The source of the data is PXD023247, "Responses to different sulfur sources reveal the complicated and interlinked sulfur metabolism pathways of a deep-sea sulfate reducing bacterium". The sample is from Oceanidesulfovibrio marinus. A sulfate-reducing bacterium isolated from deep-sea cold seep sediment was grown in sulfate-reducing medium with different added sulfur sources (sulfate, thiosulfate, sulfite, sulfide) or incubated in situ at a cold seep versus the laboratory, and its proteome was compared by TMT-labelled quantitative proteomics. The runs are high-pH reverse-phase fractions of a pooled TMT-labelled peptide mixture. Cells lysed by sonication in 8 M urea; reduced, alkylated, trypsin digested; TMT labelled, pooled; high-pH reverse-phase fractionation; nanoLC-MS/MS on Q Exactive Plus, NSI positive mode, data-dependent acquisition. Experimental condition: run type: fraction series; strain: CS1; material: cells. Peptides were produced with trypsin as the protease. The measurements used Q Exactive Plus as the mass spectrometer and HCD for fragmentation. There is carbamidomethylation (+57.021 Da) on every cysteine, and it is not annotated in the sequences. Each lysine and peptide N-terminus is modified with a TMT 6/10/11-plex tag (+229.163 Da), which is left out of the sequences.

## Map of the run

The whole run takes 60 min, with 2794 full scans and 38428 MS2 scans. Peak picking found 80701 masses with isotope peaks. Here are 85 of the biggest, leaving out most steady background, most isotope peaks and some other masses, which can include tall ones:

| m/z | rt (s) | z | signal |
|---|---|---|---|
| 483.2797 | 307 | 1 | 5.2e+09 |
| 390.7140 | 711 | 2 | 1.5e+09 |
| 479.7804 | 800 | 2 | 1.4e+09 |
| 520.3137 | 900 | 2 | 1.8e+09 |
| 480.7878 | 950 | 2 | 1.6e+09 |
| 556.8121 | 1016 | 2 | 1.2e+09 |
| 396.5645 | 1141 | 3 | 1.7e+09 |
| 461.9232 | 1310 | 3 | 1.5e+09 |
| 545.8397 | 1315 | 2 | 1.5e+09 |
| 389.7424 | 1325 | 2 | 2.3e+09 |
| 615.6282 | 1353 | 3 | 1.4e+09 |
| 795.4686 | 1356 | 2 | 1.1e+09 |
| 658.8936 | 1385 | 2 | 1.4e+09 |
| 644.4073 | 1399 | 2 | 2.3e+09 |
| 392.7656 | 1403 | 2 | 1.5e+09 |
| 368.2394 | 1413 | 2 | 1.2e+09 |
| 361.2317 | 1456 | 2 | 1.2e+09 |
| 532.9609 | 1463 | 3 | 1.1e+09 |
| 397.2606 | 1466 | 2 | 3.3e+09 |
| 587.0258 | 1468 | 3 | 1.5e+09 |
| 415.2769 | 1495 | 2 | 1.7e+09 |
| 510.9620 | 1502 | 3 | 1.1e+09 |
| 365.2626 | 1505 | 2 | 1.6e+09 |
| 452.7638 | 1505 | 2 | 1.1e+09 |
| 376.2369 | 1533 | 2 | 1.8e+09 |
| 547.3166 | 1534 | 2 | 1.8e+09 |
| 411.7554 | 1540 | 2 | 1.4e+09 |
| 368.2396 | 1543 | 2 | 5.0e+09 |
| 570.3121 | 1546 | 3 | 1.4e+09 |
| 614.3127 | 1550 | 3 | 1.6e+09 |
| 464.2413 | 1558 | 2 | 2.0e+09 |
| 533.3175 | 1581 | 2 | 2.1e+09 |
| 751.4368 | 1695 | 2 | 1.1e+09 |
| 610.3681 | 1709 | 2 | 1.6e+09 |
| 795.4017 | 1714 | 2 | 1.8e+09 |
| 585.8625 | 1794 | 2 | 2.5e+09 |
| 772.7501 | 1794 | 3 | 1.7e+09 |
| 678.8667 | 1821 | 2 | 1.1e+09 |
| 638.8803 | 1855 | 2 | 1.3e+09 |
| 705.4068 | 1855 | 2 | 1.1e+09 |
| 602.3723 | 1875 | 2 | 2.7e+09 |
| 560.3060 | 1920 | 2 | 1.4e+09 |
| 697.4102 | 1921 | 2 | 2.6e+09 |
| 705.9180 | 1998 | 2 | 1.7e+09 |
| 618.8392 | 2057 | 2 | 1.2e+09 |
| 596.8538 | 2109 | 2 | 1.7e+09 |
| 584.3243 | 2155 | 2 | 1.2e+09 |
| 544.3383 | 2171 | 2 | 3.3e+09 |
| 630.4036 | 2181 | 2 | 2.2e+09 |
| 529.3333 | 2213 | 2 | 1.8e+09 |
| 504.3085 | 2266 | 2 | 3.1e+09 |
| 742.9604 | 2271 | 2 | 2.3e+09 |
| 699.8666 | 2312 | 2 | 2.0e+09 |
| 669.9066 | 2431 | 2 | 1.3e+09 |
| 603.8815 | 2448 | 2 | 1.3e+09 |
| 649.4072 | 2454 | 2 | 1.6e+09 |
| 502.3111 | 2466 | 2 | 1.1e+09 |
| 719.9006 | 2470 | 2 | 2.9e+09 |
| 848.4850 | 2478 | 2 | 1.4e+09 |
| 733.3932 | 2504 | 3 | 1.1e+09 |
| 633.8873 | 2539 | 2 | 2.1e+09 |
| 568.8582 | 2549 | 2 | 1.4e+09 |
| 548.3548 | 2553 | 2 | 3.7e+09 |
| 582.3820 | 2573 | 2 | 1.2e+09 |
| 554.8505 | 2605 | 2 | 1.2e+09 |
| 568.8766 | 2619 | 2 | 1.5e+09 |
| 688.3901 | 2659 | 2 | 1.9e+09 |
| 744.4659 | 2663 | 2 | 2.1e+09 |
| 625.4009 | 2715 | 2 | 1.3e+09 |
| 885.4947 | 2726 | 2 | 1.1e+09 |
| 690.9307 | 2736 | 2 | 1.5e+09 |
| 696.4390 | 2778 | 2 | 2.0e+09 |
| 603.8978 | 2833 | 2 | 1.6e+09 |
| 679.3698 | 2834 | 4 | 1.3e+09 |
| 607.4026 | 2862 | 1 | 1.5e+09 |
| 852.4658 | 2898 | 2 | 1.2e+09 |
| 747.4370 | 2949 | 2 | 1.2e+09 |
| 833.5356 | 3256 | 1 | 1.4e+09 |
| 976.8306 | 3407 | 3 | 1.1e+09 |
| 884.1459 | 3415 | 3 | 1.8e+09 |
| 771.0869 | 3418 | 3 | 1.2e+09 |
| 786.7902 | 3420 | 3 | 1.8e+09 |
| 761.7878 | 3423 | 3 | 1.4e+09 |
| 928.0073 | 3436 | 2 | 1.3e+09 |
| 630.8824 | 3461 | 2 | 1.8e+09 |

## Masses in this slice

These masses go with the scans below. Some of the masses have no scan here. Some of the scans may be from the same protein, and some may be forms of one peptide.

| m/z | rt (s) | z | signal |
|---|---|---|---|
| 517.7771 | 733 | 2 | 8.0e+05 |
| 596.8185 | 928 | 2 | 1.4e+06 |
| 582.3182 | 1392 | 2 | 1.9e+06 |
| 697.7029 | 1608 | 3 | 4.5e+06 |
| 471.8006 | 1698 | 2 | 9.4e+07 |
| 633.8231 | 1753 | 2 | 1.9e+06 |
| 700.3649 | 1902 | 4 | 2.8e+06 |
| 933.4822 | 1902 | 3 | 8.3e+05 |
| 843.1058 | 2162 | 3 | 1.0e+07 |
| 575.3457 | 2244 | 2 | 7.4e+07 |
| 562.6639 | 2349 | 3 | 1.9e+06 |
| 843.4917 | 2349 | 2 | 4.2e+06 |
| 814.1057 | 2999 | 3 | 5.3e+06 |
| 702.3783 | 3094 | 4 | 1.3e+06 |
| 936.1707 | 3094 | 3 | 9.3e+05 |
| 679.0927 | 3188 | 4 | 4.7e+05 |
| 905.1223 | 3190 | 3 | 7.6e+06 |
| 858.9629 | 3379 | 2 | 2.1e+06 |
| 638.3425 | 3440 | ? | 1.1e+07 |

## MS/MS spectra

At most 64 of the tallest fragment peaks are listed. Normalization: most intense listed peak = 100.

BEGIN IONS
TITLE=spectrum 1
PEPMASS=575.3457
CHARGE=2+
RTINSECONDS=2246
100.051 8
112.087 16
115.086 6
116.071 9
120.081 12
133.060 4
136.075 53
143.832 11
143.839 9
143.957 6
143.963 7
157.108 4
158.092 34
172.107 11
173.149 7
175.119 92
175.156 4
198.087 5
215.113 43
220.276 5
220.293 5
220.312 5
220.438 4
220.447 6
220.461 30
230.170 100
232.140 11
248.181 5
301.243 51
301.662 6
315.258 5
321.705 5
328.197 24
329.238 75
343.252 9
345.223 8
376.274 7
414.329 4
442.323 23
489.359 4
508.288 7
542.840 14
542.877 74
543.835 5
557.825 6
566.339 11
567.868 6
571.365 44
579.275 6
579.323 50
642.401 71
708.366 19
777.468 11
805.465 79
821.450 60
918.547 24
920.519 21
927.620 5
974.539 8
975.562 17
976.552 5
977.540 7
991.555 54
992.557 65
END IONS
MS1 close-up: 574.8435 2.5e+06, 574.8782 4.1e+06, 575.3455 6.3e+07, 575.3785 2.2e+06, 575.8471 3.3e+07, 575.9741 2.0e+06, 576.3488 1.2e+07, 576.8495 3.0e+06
Interpretation: VIEAYLGR
Assignment confidence: 99%
Alternative assignments: none
Assigned peaks: cleaved tag (230.170), y1 (175.119), b5 (805.465), b1 (329.238), b4 (642.401), y7 (821.450), immonium Y (136.075), a1 (301.243), y5 (579.323), b3 (571.365), y2-NH3 (215.113), y1-NH3 (158.092), y3-NH3 (328.197), b6 (918.547), b2 (442.323), y6 (708.366), b7 (975.562), immonium R-NH3 (112.087), y2 (232.140), parent-H2O(2+) (566.339), a5 (777.468), y3 (345.223), y4 (508.288), y1-H2O (157.108), a2 (414.329)

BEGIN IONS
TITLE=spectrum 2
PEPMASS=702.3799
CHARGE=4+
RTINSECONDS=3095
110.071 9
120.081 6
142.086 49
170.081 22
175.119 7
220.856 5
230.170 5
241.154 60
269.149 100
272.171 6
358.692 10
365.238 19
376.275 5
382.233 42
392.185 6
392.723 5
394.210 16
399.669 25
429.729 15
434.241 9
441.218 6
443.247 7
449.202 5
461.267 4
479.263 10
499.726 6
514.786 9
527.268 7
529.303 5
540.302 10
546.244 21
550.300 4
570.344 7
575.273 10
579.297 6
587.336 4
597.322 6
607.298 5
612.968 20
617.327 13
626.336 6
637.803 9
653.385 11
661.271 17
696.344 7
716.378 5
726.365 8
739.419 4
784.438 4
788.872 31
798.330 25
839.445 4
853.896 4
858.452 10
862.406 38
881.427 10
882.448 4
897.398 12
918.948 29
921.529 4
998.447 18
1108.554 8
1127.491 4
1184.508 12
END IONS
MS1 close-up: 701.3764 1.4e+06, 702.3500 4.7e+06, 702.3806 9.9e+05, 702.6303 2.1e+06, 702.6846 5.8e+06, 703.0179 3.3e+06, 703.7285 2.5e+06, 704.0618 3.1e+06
Interpretation: ATGQEAAVAAVLALQDDDVIVTNHR
Assignment confidence: 90%
Alternative assignments: none
Assigned peaks: y17(3+) (617.327), b7 (858.452), immonium H (110.071), y1 (175.119), y4 (527.268), y5 (626.336), b5 (716.378), cleaved tag (230.170), b4 (587.336), y6 (739.419)

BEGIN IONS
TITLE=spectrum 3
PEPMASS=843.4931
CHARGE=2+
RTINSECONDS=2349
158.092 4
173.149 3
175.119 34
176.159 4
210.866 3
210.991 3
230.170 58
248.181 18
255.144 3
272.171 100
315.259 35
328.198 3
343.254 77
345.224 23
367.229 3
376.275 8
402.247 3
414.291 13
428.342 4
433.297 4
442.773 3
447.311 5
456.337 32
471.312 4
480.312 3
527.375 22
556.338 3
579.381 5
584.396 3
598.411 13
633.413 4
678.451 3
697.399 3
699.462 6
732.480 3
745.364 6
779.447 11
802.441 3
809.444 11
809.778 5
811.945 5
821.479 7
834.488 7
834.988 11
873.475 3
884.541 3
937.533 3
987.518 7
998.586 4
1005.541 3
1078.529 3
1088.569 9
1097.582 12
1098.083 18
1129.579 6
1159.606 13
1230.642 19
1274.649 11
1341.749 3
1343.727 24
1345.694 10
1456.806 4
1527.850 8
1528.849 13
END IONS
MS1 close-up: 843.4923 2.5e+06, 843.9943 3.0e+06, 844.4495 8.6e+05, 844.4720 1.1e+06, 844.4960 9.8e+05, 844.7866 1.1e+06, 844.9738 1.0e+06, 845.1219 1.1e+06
Interpretation: IIAATNANLTEGIR
Assignment confidence: 99%
Alternative assignments: none
Assigned peaks: b1 (343.254), cleaved tag (230.170), a1 (315.259), y1 (175.119), b2 (456.337), y13 (1343.727), y3 (345.224), b3 (527.375), y12 (1230.642), b4 (598.411), y11 (1159.606), parent-H2O(2+) iso1 (834.988), y10 (1088.569), parent-H2O(2+) (834.488), y9 (987.518), b5 (699.462), a2 (428.342), y1-NH3 (158.092), b8 (998.586), y3-NH3 (328.198), b7 (884.541), b11 (1341.749), y7 (802.441), y8 (873.475)

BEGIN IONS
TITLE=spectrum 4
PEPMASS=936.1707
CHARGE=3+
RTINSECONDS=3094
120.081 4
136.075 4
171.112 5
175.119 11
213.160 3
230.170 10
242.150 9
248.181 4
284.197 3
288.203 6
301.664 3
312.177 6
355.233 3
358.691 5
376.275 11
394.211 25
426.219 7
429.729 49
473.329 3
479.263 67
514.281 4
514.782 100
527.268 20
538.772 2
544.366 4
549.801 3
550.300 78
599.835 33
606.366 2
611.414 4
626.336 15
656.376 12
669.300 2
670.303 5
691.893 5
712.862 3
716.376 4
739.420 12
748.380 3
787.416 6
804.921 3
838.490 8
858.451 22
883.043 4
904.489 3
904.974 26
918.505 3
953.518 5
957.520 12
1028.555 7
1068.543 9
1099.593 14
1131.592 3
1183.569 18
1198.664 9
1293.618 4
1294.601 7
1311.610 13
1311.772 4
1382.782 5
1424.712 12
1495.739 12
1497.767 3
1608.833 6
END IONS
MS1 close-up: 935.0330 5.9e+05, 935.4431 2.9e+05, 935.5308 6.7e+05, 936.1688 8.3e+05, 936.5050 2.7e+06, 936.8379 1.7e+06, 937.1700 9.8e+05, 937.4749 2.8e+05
The same neutral mass as scan 2, in a different charge state and at about the same time. The peaks in common include scan 2's b5, b7, y1, y4, y5 and y6.
Interpretation: ATGQEAAVAAVLALQDDDVIVTNHR
Assignment confidence: 99%
Alternative assignments: none
Assigned peaks: b7 (858.451), y4 (527.268), y10 (1183.569), y5 (626.336), b10 (1099.593), y12 (1424.712), y13 (1495.739), b8 (957.520), y6 (739.420), y1 (175.119), cleaved tag (230.170), b11 (1198.664), y9 (1068.543), internal AAV (242.150), y7 (838.490), b9 (1028.555), y11-NH3 (1294.601), y3 (426.219), y2 (312.177), y14 (1608.833), b6 (787.416), b13 (1382.782), y8 (953.518), b5 (716.376), y11-H2O (1293.618), internal AAVL (355.233), internal AVL (284.197), y14(2+) (804.921), y12(2+) (712.862), y13(2+) (748.380)

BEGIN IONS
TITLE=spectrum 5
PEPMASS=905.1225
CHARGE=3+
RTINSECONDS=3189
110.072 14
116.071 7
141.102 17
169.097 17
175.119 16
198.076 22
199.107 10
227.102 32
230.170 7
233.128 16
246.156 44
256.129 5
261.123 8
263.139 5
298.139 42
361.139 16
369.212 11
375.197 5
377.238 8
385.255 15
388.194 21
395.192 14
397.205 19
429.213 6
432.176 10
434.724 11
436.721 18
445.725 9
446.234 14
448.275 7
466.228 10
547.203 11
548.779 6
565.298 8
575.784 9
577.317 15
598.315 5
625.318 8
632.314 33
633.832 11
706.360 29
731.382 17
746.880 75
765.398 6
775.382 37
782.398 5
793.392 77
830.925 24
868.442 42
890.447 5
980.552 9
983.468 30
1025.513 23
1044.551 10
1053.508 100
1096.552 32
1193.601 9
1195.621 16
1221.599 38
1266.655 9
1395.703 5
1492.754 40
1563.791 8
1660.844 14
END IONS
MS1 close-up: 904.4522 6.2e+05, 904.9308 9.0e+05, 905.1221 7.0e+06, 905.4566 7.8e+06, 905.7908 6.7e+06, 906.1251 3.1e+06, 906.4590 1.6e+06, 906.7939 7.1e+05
Interpretation: FAEESPYPAPEAVLDHVWAEAR
Assignment confidence: 99%
Alternative assignments: none
Assigned peaks: b7 (1053.508), b5 (793.392), y13(2+) (746.880), y2 (246.156), y7 (868.442), internal APE (298.139), y13 (1492.754), b9 (1221.599), b5-H2O (775.382), y5 (632.314), y9 (1096.552), internal PE (227.102), y8 (983.468), b4 (706.360), y15(2+) (830.925), a7 (1025.513), internal PEAV (397.205), internal PA (169.097), y6 (731.382), internal PA-CO (141.102), y10 (1195.621), y1 (175.119), internal PY-CO (233.128), b3 (577.317), internal PAPE (395.192), y4 (446.234), immonium H (110.072), y15 (1660.844), y11(2+) (633.832), y7(2+) (434.724), internal PE-CO (199.107), internal PAPEA (466.228), a9 (1193.601), y11 (1266.655), b1 (377.238), internal PY (261.123), internal PAPEAV (565.298), y11-NH3(2+) (625.318), y14 (1563.791), cleaved tag (230.170), b2 (448.275), y9(2+) (548.779), y4-NH3 (429.213), a5 (765.398), b6 (890.447), y10(2+) (598.315), y3 (375.197), y14(2+) (782.398), y12 (1395.703)

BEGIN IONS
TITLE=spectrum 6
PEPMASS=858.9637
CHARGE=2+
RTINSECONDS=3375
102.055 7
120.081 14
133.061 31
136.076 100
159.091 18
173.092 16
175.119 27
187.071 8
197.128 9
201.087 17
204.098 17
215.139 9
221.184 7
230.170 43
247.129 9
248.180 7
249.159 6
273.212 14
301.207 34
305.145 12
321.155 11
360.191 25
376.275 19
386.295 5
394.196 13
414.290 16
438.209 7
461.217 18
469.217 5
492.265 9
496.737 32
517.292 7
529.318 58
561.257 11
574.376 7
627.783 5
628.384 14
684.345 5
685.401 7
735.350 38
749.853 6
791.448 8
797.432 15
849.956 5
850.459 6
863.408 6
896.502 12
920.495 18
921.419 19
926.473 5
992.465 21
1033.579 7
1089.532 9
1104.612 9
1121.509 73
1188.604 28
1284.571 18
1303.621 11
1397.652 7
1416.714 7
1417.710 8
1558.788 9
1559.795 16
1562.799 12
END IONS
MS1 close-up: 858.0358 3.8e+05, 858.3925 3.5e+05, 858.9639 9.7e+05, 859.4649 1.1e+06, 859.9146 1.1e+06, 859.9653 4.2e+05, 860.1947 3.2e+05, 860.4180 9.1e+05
Interpretation: ALDVYELAAGFYR
Assignment confidence: 99%
Alternative assignments: none
Assigned peaks: immonium Y (136.076), b3 (529.318), cleaved tag (230.170), b1 (301.207), y10 (1188.604), y1 (175.119), b6 (920.495), b2 (414.290), y7 (797.432), b4 (628.384), immonium F (120.081), a1 (273.212), y2-NH3 (321.155), y11 (1303.621), y9 (1089.532), b8 (1104.612), y12 iso1 (1417.710), b5 (791.448), b7 (1033.579), y12 (1416.714), immonium E (102.055), parent-H2O(2+) iso1 (850.459), a2 (386.295), y8 (926.473), y6 (684.345), parent-H2O(2+) (849.956)

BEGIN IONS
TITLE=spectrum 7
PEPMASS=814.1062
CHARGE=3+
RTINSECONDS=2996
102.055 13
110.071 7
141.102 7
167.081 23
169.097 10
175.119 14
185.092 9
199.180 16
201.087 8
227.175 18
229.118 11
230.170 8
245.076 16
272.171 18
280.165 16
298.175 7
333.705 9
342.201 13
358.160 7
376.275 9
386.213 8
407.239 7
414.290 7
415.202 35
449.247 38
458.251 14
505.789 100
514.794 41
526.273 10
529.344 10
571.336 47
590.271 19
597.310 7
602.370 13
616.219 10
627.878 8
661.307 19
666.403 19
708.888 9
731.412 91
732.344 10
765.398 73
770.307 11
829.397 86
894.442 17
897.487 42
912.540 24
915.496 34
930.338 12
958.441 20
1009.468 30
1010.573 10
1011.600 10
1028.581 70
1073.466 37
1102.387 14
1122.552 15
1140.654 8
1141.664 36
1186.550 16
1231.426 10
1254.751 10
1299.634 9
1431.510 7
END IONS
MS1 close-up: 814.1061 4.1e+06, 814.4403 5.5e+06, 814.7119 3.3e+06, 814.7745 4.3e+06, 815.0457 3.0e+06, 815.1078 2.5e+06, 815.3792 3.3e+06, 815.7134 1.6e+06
Interpretation: ALSTEPSLILLDEPAAGM[Oxidation]NPR
Assignment confidence: 99%
Alternative assignments: none
Assigned peaks: b5 (731.412), y8 (829.397), y8-CH4SO (765.398), b8 (1028.581), b7-H2O (897.487), y10 (1073.466), b9 (1141.664), y8(2+) (415.202), b7 (915.496), y10-CH4SO (1009.468), internal PS-H2O (167.081), y9 (958.441), y5 (590.271), y6 (661.307), internal LI (227.175), y2 (272.171), y9-CH4SO (894.442), internal PSL-H2O (280.165), y11 (1186.550), internal DE (245.076), internal LI-CO (199.180), y11-CH4SO (1122.552), y1 (175.119), immonium E (102.055), internal LLD (342.201), b4 (602.370), internal LD (229.118), internal PA (169.097), y5-CH4SO (526.273), y7 (732.344), b8-H2O (1010.573), b10 (1254.751), y12 (1299.634), internal PS (185.092), y3 (386.213), cleaved tag (230.170), internal PA-CO (141.102), internal PSL (298.175), y6-CH4SO (597.310), b2 (414.290), y7-NH3(2+) (358.160)

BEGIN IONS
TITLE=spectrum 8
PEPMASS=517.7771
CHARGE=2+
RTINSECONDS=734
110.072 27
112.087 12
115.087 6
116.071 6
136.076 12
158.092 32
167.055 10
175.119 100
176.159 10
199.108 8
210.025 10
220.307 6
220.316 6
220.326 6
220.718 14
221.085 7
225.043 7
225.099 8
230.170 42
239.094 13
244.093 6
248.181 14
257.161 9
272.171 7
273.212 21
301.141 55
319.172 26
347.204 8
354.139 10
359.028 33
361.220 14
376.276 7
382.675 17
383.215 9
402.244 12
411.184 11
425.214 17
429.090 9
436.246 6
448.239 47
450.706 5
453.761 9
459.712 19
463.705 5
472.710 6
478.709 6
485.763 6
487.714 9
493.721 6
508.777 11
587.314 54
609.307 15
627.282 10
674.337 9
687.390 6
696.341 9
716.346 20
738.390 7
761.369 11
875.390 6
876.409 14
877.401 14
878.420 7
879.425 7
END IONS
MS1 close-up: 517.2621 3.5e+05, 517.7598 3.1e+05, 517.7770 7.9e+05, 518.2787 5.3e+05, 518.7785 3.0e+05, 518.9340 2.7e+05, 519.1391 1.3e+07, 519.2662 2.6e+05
Interpretation: MSSEVPR
Assignment confidence: 35%
Alternative assignments: none
Assigned peaks: y1 (175.119), y5 (587.314), b2 (448.239), cleaved tag (230.170), y1-NH3 (158.092), immonium R-NH3 (112.087), parent-H2O(2+) (508.777), y2 (272.171)

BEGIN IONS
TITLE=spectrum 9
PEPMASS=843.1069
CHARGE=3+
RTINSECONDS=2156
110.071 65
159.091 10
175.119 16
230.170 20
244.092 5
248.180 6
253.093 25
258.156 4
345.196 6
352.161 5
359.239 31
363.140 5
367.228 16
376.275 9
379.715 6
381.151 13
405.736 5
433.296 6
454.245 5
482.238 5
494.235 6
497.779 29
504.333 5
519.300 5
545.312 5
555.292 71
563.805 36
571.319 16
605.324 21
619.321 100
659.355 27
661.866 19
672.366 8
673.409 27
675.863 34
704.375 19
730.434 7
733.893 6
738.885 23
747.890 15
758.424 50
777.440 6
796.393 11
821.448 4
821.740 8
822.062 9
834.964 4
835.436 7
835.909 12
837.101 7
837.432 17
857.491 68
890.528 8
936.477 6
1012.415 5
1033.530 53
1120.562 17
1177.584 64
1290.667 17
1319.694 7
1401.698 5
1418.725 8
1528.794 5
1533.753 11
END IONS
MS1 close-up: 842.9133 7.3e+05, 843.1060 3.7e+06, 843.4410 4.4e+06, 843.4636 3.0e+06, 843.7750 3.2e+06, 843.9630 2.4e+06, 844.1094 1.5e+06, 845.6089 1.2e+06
Interpretation: DSLNVVHDQIGSPTYTPDLAR
Assignment confidence: 99%
Alternative assignments: none
Assigned peaks: b9(2+) (619.321), b8(2+) (555.292), b6 (857.491), immonium H (110.071), y11 (1177.584), y9 (1033.530), b5 (758.424), b10(2+) (675.863), y3 (359.239), b7(2+) (497.779), b4 (659.355), internal HD (253.093), b12-H2O(2+) (738.885), cleaved tag (230.170), b11(2+) (704.375), y10 (1120.562), parent-NH3(3+) (837.432), y12 (1290.667), y5 (571.319), y1 (175.119), b12(2+) (747.890), internal HDQ (381.151), y15(2+) (835.909), y14 (1533.753), y13 (1418.725), y6 (672.366), y7 (835.436), parent-H2O(3+) (837.101), a5 (730.434), y8 (936.477), b1 (345.196), internal HDQI (494.235), b3 (545.312), internal DQ (244.092), internal VHD (352.161), y13-NH3 (1401.698)

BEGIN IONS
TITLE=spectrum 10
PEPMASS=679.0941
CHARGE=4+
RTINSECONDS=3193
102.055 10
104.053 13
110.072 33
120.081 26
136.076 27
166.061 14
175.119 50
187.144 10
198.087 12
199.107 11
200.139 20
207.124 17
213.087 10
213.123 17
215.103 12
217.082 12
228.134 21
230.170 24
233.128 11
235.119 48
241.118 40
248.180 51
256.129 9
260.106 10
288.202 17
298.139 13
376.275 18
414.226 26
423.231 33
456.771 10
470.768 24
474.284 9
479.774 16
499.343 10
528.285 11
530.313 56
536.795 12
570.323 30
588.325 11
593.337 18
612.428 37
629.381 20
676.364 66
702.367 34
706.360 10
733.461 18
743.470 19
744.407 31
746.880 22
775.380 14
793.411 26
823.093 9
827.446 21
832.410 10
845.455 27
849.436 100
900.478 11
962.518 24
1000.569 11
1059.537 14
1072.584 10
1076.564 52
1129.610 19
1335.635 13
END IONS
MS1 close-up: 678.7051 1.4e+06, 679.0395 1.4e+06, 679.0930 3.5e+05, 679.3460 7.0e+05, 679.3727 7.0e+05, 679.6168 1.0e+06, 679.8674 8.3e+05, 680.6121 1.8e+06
Same neutral mass as scan 5, at another charge and at about the same time. Shared peaks include that scan's b4, y1 and y13(2+).
Interpretation: FAEESPYPAPEAVLDHVWAEAR
Assignment confidence: 60%
Alternative assignments: none
Assigned peaks: y1 (175.119), immonium H (110.072), immonium Y (136.076), immonium F (120.081), cleaved tag (230.170), y13(2+) (746.880), b5-H2O (775.380), immonium E (102.055), b4 (706.360)

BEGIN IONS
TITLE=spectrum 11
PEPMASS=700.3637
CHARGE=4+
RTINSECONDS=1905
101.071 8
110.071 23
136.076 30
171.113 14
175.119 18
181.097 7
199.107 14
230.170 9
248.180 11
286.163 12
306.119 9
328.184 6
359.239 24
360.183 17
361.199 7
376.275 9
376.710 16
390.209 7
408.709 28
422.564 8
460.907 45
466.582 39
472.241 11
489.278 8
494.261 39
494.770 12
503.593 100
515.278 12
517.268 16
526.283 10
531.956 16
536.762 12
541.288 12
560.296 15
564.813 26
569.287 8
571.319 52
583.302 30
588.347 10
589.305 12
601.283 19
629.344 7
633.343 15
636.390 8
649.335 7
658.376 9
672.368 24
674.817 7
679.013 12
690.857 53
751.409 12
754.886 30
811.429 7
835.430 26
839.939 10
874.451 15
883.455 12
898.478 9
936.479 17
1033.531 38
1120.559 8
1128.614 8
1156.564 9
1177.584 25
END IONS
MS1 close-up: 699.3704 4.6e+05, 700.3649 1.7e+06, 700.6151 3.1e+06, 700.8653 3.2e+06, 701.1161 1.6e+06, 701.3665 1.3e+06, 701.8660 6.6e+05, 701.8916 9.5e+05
Compared with scan 9, the neutral mass is about 271.13 Da heavier. Shared peaks include scan 9's y3, y5, y6, y7, y8, y9, y10 and y11. Moved by the same mass, divided by the ion's charge: scan 9's b6 to 1128.614 (b8 here), b7(2+) to 633.343 (b9(2+) here), b8(2+) to 690.857 (b10(2+) here), b9(2+) to 754.886 (b11(2+) here), b10(2+) to 811.429 (b12(2+) here).
Interpretation: DRDSLNVVHDQIGSPTYTPDLAR
Assignment confidence: 99%
Alternative assignments: none
Assigned peaks: b11(3+) (503.593), b10(2+) (690.857), y5 (571.319), b10(3+) (460.907), y9 (1033.531), b11(2+) (754.886), immonium Y (136.076), y7 (835.430), b8(2+) (564.813), y11 (1177.584), y3 (359.239), y6 (672.368), immonium H (110.071), y1 (175.119), y8 (936.479), y9(2+) (517.268), b13(3+) (560.296), b9(2+) (633.343), b14-H2O(2+) (874.451), internal IG (171.113), internal PT (199.107), b12(3+) (541.288), b14(2+) (883.455), y5(2+) (286.163), b7(2+) (515.278), b13(2+) (839.939), cleaved tag (230.170), y10 (1120.559), b9(3+) (422.564), immonium Q (101.071), b8 (1128.614), b12(2+) (811.429), internal PT-H2O (181.097)

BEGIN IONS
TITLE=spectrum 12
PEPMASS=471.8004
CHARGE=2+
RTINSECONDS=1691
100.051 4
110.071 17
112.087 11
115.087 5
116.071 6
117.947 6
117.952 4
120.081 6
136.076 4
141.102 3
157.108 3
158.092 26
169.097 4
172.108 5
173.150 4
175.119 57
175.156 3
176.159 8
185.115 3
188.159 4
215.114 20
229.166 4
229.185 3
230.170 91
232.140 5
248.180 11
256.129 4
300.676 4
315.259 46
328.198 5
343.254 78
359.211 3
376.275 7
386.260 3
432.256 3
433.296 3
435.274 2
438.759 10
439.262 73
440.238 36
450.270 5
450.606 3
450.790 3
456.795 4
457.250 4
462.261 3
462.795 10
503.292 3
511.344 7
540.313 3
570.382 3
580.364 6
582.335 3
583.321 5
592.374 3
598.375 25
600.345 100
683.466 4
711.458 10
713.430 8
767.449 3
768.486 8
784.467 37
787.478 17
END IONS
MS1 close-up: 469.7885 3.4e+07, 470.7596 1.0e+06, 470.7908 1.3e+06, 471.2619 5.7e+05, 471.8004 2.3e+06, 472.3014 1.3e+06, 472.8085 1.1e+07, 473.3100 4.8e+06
Interpretation: LPASLGR
Assignment confidence: 99%
Alternative assignments: none
Assigned peaks: y6 (600.345), cleaved tag (230.170), b1 (343.254), y1 (175.119), a1 (315.259), y1-NH3 (158.092), b4 (598.375), y2-NH3 (215.114), immonium R-NH3 (112.087), parent-H2O(2+) (462.795), b5 (711.458), b6 (768.486), b3 (511.344), b4-H2O (580.364), y3-NH3 (328.198), y6-NH3 (583.321), y2 (232.140), a5 (683.466), internal PAS (256.129), internal PA (169.097), y6(2+) (300.676), y5 (503.292), y6-H2O (582.335), internal PA-CO (141.102), y1-H2O (157.108), a4 (570.382), y4 (432.256)

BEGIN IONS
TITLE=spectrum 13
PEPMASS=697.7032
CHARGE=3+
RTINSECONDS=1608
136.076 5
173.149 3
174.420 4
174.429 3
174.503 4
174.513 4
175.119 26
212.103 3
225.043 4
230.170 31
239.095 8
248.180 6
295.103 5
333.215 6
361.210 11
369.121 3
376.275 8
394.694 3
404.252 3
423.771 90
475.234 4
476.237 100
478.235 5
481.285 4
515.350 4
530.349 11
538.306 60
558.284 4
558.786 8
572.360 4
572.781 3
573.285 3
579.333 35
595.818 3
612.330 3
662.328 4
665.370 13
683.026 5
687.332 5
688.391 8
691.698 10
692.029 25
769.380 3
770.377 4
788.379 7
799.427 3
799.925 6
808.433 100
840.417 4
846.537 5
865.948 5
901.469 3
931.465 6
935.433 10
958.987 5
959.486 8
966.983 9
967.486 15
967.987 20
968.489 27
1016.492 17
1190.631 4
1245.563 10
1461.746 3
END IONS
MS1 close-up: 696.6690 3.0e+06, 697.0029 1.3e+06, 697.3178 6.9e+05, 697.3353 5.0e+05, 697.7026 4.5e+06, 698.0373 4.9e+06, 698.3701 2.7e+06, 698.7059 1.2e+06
Interpretation: MDPNTLDNDSNLKR
Assignment confidence: 99%
Alternative assignments: none
Assigned peaks: b2 (476.237), y12(2+) (808.433), y5(2+) (423.771), y7(2+) (538.306), cleaved tag (230.170), y1 (175.119), parent-NH3(3+) (692.029), b7 (1016.492), b1 (361.210), b9 (1245.563), parent-H2O(3+) (691.698), b13(2+) iso1 (959.486), b5 (788.379), y12-NH3(2+) (799.925), a1 (333.215), b4 (687.332), y13(2+) (865.948), y5 (846.537), b13(2+) (958.987), y2-NH3 (515.350), y6(2+) (481.285), b5-H2O (770.377), y8 (1190.631), y12-H2O(2+) (799.427), b3 (573.285), internal PN (212.103), y8(2+) (595.818), b6 (901.469)

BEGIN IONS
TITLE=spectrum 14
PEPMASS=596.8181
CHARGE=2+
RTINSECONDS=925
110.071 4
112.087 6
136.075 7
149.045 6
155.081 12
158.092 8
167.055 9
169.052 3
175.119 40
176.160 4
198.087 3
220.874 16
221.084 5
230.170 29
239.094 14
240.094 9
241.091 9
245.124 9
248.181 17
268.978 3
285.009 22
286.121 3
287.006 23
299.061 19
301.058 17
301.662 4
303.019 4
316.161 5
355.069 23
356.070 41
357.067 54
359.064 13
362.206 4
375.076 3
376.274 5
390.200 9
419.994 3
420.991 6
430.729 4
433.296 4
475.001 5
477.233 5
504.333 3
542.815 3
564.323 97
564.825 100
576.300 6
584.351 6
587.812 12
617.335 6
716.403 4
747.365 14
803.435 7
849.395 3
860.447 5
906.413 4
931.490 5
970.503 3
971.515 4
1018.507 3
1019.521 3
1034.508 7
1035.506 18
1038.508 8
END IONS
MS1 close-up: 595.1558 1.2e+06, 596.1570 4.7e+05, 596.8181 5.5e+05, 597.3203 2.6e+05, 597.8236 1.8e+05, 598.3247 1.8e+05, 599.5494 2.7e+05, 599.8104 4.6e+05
Interpretation: CSVGNIASR
Assignment confidence: 99%
Alternative assignments: none
Assigned peaks: y1 (175.119), cleaved tag (230.170), b5 (747.365), parent-H2O(2+) (587.812), b1 (390.200), y2-NH3 (245.124), y1-NH3 (158.092), y8 (803.435), b3 (576.300), y6 (617.335), immonium R-NH3 (112.087), b6 (860.447), y3-NH3 (316.161), b2 (477.233), b7 (931.490), a1 (362.206), y7 (716.403), b8 (1018.507)

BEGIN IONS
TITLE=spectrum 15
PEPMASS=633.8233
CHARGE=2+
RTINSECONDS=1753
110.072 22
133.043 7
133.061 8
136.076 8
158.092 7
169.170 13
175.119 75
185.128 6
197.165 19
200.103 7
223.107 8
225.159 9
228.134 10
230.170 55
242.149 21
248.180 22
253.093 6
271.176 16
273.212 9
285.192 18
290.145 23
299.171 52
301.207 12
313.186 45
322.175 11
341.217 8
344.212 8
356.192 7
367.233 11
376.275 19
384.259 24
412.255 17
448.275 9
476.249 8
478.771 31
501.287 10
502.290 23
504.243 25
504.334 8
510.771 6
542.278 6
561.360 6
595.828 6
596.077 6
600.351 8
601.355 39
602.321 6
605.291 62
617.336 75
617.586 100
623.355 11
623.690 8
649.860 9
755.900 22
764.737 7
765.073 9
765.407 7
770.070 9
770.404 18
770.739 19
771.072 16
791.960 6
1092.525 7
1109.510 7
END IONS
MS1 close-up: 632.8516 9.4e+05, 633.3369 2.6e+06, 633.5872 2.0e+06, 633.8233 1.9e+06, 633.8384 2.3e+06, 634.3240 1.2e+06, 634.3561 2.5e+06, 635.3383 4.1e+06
Interpretation: MESMGIVDR
Assignment confidence: 45%
Alternative assignments: none
Assigned peaks: y1 (175.119), cleaved tag (230.170), y2 (290.145), y4 (502.290), y1-NH3 (158.092), b8 (1092.525)

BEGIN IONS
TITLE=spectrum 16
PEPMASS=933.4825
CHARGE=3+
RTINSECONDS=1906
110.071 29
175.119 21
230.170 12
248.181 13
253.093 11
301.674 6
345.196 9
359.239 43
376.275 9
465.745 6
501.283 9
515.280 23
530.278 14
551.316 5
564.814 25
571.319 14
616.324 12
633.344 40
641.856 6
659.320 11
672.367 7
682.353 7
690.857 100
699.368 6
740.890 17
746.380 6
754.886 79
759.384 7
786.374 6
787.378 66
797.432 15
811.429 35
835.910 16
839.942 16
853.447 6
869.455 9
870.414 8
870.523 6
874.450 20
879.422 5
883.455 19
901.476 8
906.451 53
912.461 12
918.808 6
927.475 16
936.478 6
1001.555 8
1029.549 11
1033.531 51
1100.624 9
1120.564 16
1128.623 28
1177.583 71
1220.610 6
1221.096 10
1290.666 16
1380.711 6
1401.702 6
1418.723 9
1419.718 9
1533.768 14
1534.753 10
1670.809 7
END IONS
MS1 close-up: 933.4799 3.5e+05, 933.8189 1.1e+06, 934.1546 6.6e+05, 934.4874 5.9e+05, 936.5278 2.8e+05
The same neutral mass as scan 11, in a different charge state and at about the same time. The peaks in common include that scan's y1, y3, y5, y6, y8, y9, y10 and y11.
Interpretation: DRDSLNVVHDQIGSPTYTPDLAR
Assignment confidence: 99%
Alternative assignments: none
Assigned peaks: b10(2+) (690.857), b11(2+) (754.886), y11 (1177.583), y9 (1033.531), y3 (359.239), b9(2+) (633.344), b12(2+) (811.429), immonium H (110.071), b8 (1128.623), b8(2+) (564.814), b7(2+) (515.280), y1 (175.119), b14-H2O(2+) (874.450), b14(2+) (883.455), parent-H2O(3+) (927.475), y12 (1290.666), y15(2+) (835.910), b13(2+) (839.942), y10 (1120.564), y5 (571.319), cleaved tag (230.170), b3 (616.324), b7 (1029.549), internal HD (253.093), a8 (1100.624), y13 iso1 (1419.718), y13 (1418.723), b1 (345.196), a7 (1001.555), y6 (672.367), y15 (1670.809), b10 (1380.711), b20(2+) (1220.610), b6(2+) (465.745), y8 (936.478), y13-NH3 (1401.702)

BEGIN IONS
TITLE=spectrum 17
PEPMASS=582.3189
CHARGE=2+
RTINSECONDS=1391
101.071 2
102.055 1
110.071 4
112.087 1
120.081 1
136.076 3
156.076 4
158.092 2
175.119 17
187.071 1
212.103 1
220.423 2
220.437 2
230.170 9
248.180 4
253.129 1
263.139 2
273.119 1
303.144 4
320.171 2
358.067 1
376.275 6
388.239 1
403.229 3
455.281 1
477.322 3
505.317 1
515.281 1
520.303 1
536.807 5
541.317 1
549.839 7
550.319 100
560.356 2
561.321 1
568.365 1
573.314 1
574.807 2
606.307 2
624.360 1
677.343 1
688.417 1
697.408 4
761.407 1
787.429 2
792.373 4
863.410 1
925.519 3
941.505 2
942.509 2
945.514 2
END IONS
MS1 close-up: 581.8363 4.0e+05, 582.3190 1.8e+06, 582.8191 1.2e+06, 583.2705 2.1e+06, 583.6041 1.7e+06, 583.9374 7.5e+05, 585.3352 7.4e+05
Interpretation: M[Oxidation]AALEIDR
Assignment confidence: 50%
Alternative assignments: none
Assigned peaks: parent-CH4SO(2+) (550.319), y1 (175.119), cleaved tag (230.170), b5-CH4SO (697.408), b7-CH4SO (925.519), y3 (403.229), y7 (787.429), y1-NH3 (158.092), y2-NH3 (273.119), b5 (761.407), b4-CH4SO (568.365), immonium E (102.055), b3-CH4SO (455.281), immonium R-NH3 (112.087), parent-H2O(2+) (573.314)

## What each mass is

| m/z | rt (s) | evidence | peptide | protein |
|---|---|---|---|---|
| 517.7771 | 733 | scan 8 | MSSEVPR (only a guess) | PAS domain-containing protein (A0A6P1ZLK2), if the peptide is right |
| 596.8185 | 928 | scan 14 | CSVGNIASR | Thiamine pyrophosphate-dependent dehydrogenase E1 component subunit alpha (A0ABX6NJI5) |
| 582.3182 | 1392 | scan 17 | M[Oxidation]AALEIDR (uncertain) | PAS domain-containing protein (A0A6P1ZLK2), if the peptide is right |
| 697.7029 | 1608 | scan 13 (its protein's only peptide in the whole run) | MDPNTLDNDSNLKR | Uncharacterized protein (A0ABX6NHM4) (rests on one peptide) |
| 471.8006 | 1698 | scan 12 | LPASLGR | rfbD |
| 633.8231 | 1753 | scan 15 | MESMGIVDR (only a guess) | PAS domain-containing protein (A0A6P1ZLK2), if the peptide is right |
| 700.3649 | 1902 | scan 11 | DRDSLNVVHDQIGSPTYTPDLAR | rfbD |
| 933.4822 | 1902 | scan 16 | DRDSLNVVHDQIGSPTYTPDLAR | rfbD |
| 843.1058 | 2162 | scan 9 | DSLNVVHDQIGSPTYTPDLAR | rfbD |
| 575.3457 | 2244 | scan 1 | VIEAYLGR | ABC transporter ATP-binding protein (A0A6P1ZGD5) |
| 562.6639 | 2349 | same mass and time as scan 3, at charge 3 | IIAATNANLTEGIR | PAS domain-containing protein (A0A6P1ZLK2) |
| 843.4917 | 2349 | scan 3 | IIAATNANLTEGIR | PAS domain-containing protein (A0A6P1ZLK2) |
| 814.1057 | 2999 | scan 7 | ALSTEPSLILLDEPAAGM[Oxidation]NPR | ABC transporter ATP-binding protein (A0A6P1ZGD5) |
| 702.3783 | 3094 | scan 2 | ATGQEAAVAAVLALQDDDVIVTNHR | Thiamine pyrophosphate-dependent dehydrogenase E1 component subunit alpha (A0ABX6NJI5) |
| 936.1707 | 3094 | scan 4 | ATGQEAAVAAVLALQDDDVIVTNHR | Thiamine pyrophosphate-dependent dehydrogenase E1 component subunit alpha (A0ABX6NJI5) |
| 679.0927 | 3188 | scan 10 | FAEESPYPAPEAVLDHVWAEAR (uncertain) | Thiamine pyrophosphate-dependent dehydrogenase E1 component subunit alpha (A0ABX6NJI5), if the peptide is right |
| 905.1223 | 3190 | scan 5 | FAEESPYPAPEAVLDHVWAEAR | Thiamine pyrophosphate-dependent dehydrogenase E1 component subunit alpha (A0ABX6NJI5) |
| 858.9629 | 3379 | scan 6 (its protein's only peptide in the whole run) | ALDVYELAAGFYR | dnaG (rests on one peptide) |
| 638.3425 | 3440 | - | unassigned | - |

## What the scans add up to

- Scans 1 and 7: 2 peptides of ABC transporter ATP-binding protein (DQK91_13010, A0A6P1ZGD5). These scans cover residues 173-193 and 252-259 of its 264 residues.
- Scans 2, 4, 5 and 14: 3 peptides of Thiamine pyrophosphate-dependent dehydrogenase E1 component subunit alpha (E8L03_18790, A0ABX6NJI5). These scans cover residues 44-68, 188-196 and 303-324 of its 327 residues. Scan 10 may belong here too.
- Scans 9, 11, 12 and 16: 3 peptides of dTDP-4-dehydrorhamnose reductase (rfbD, A0A6P1ZIN2). These scans cover residues 89-95 and 178-200 of its 293 residues.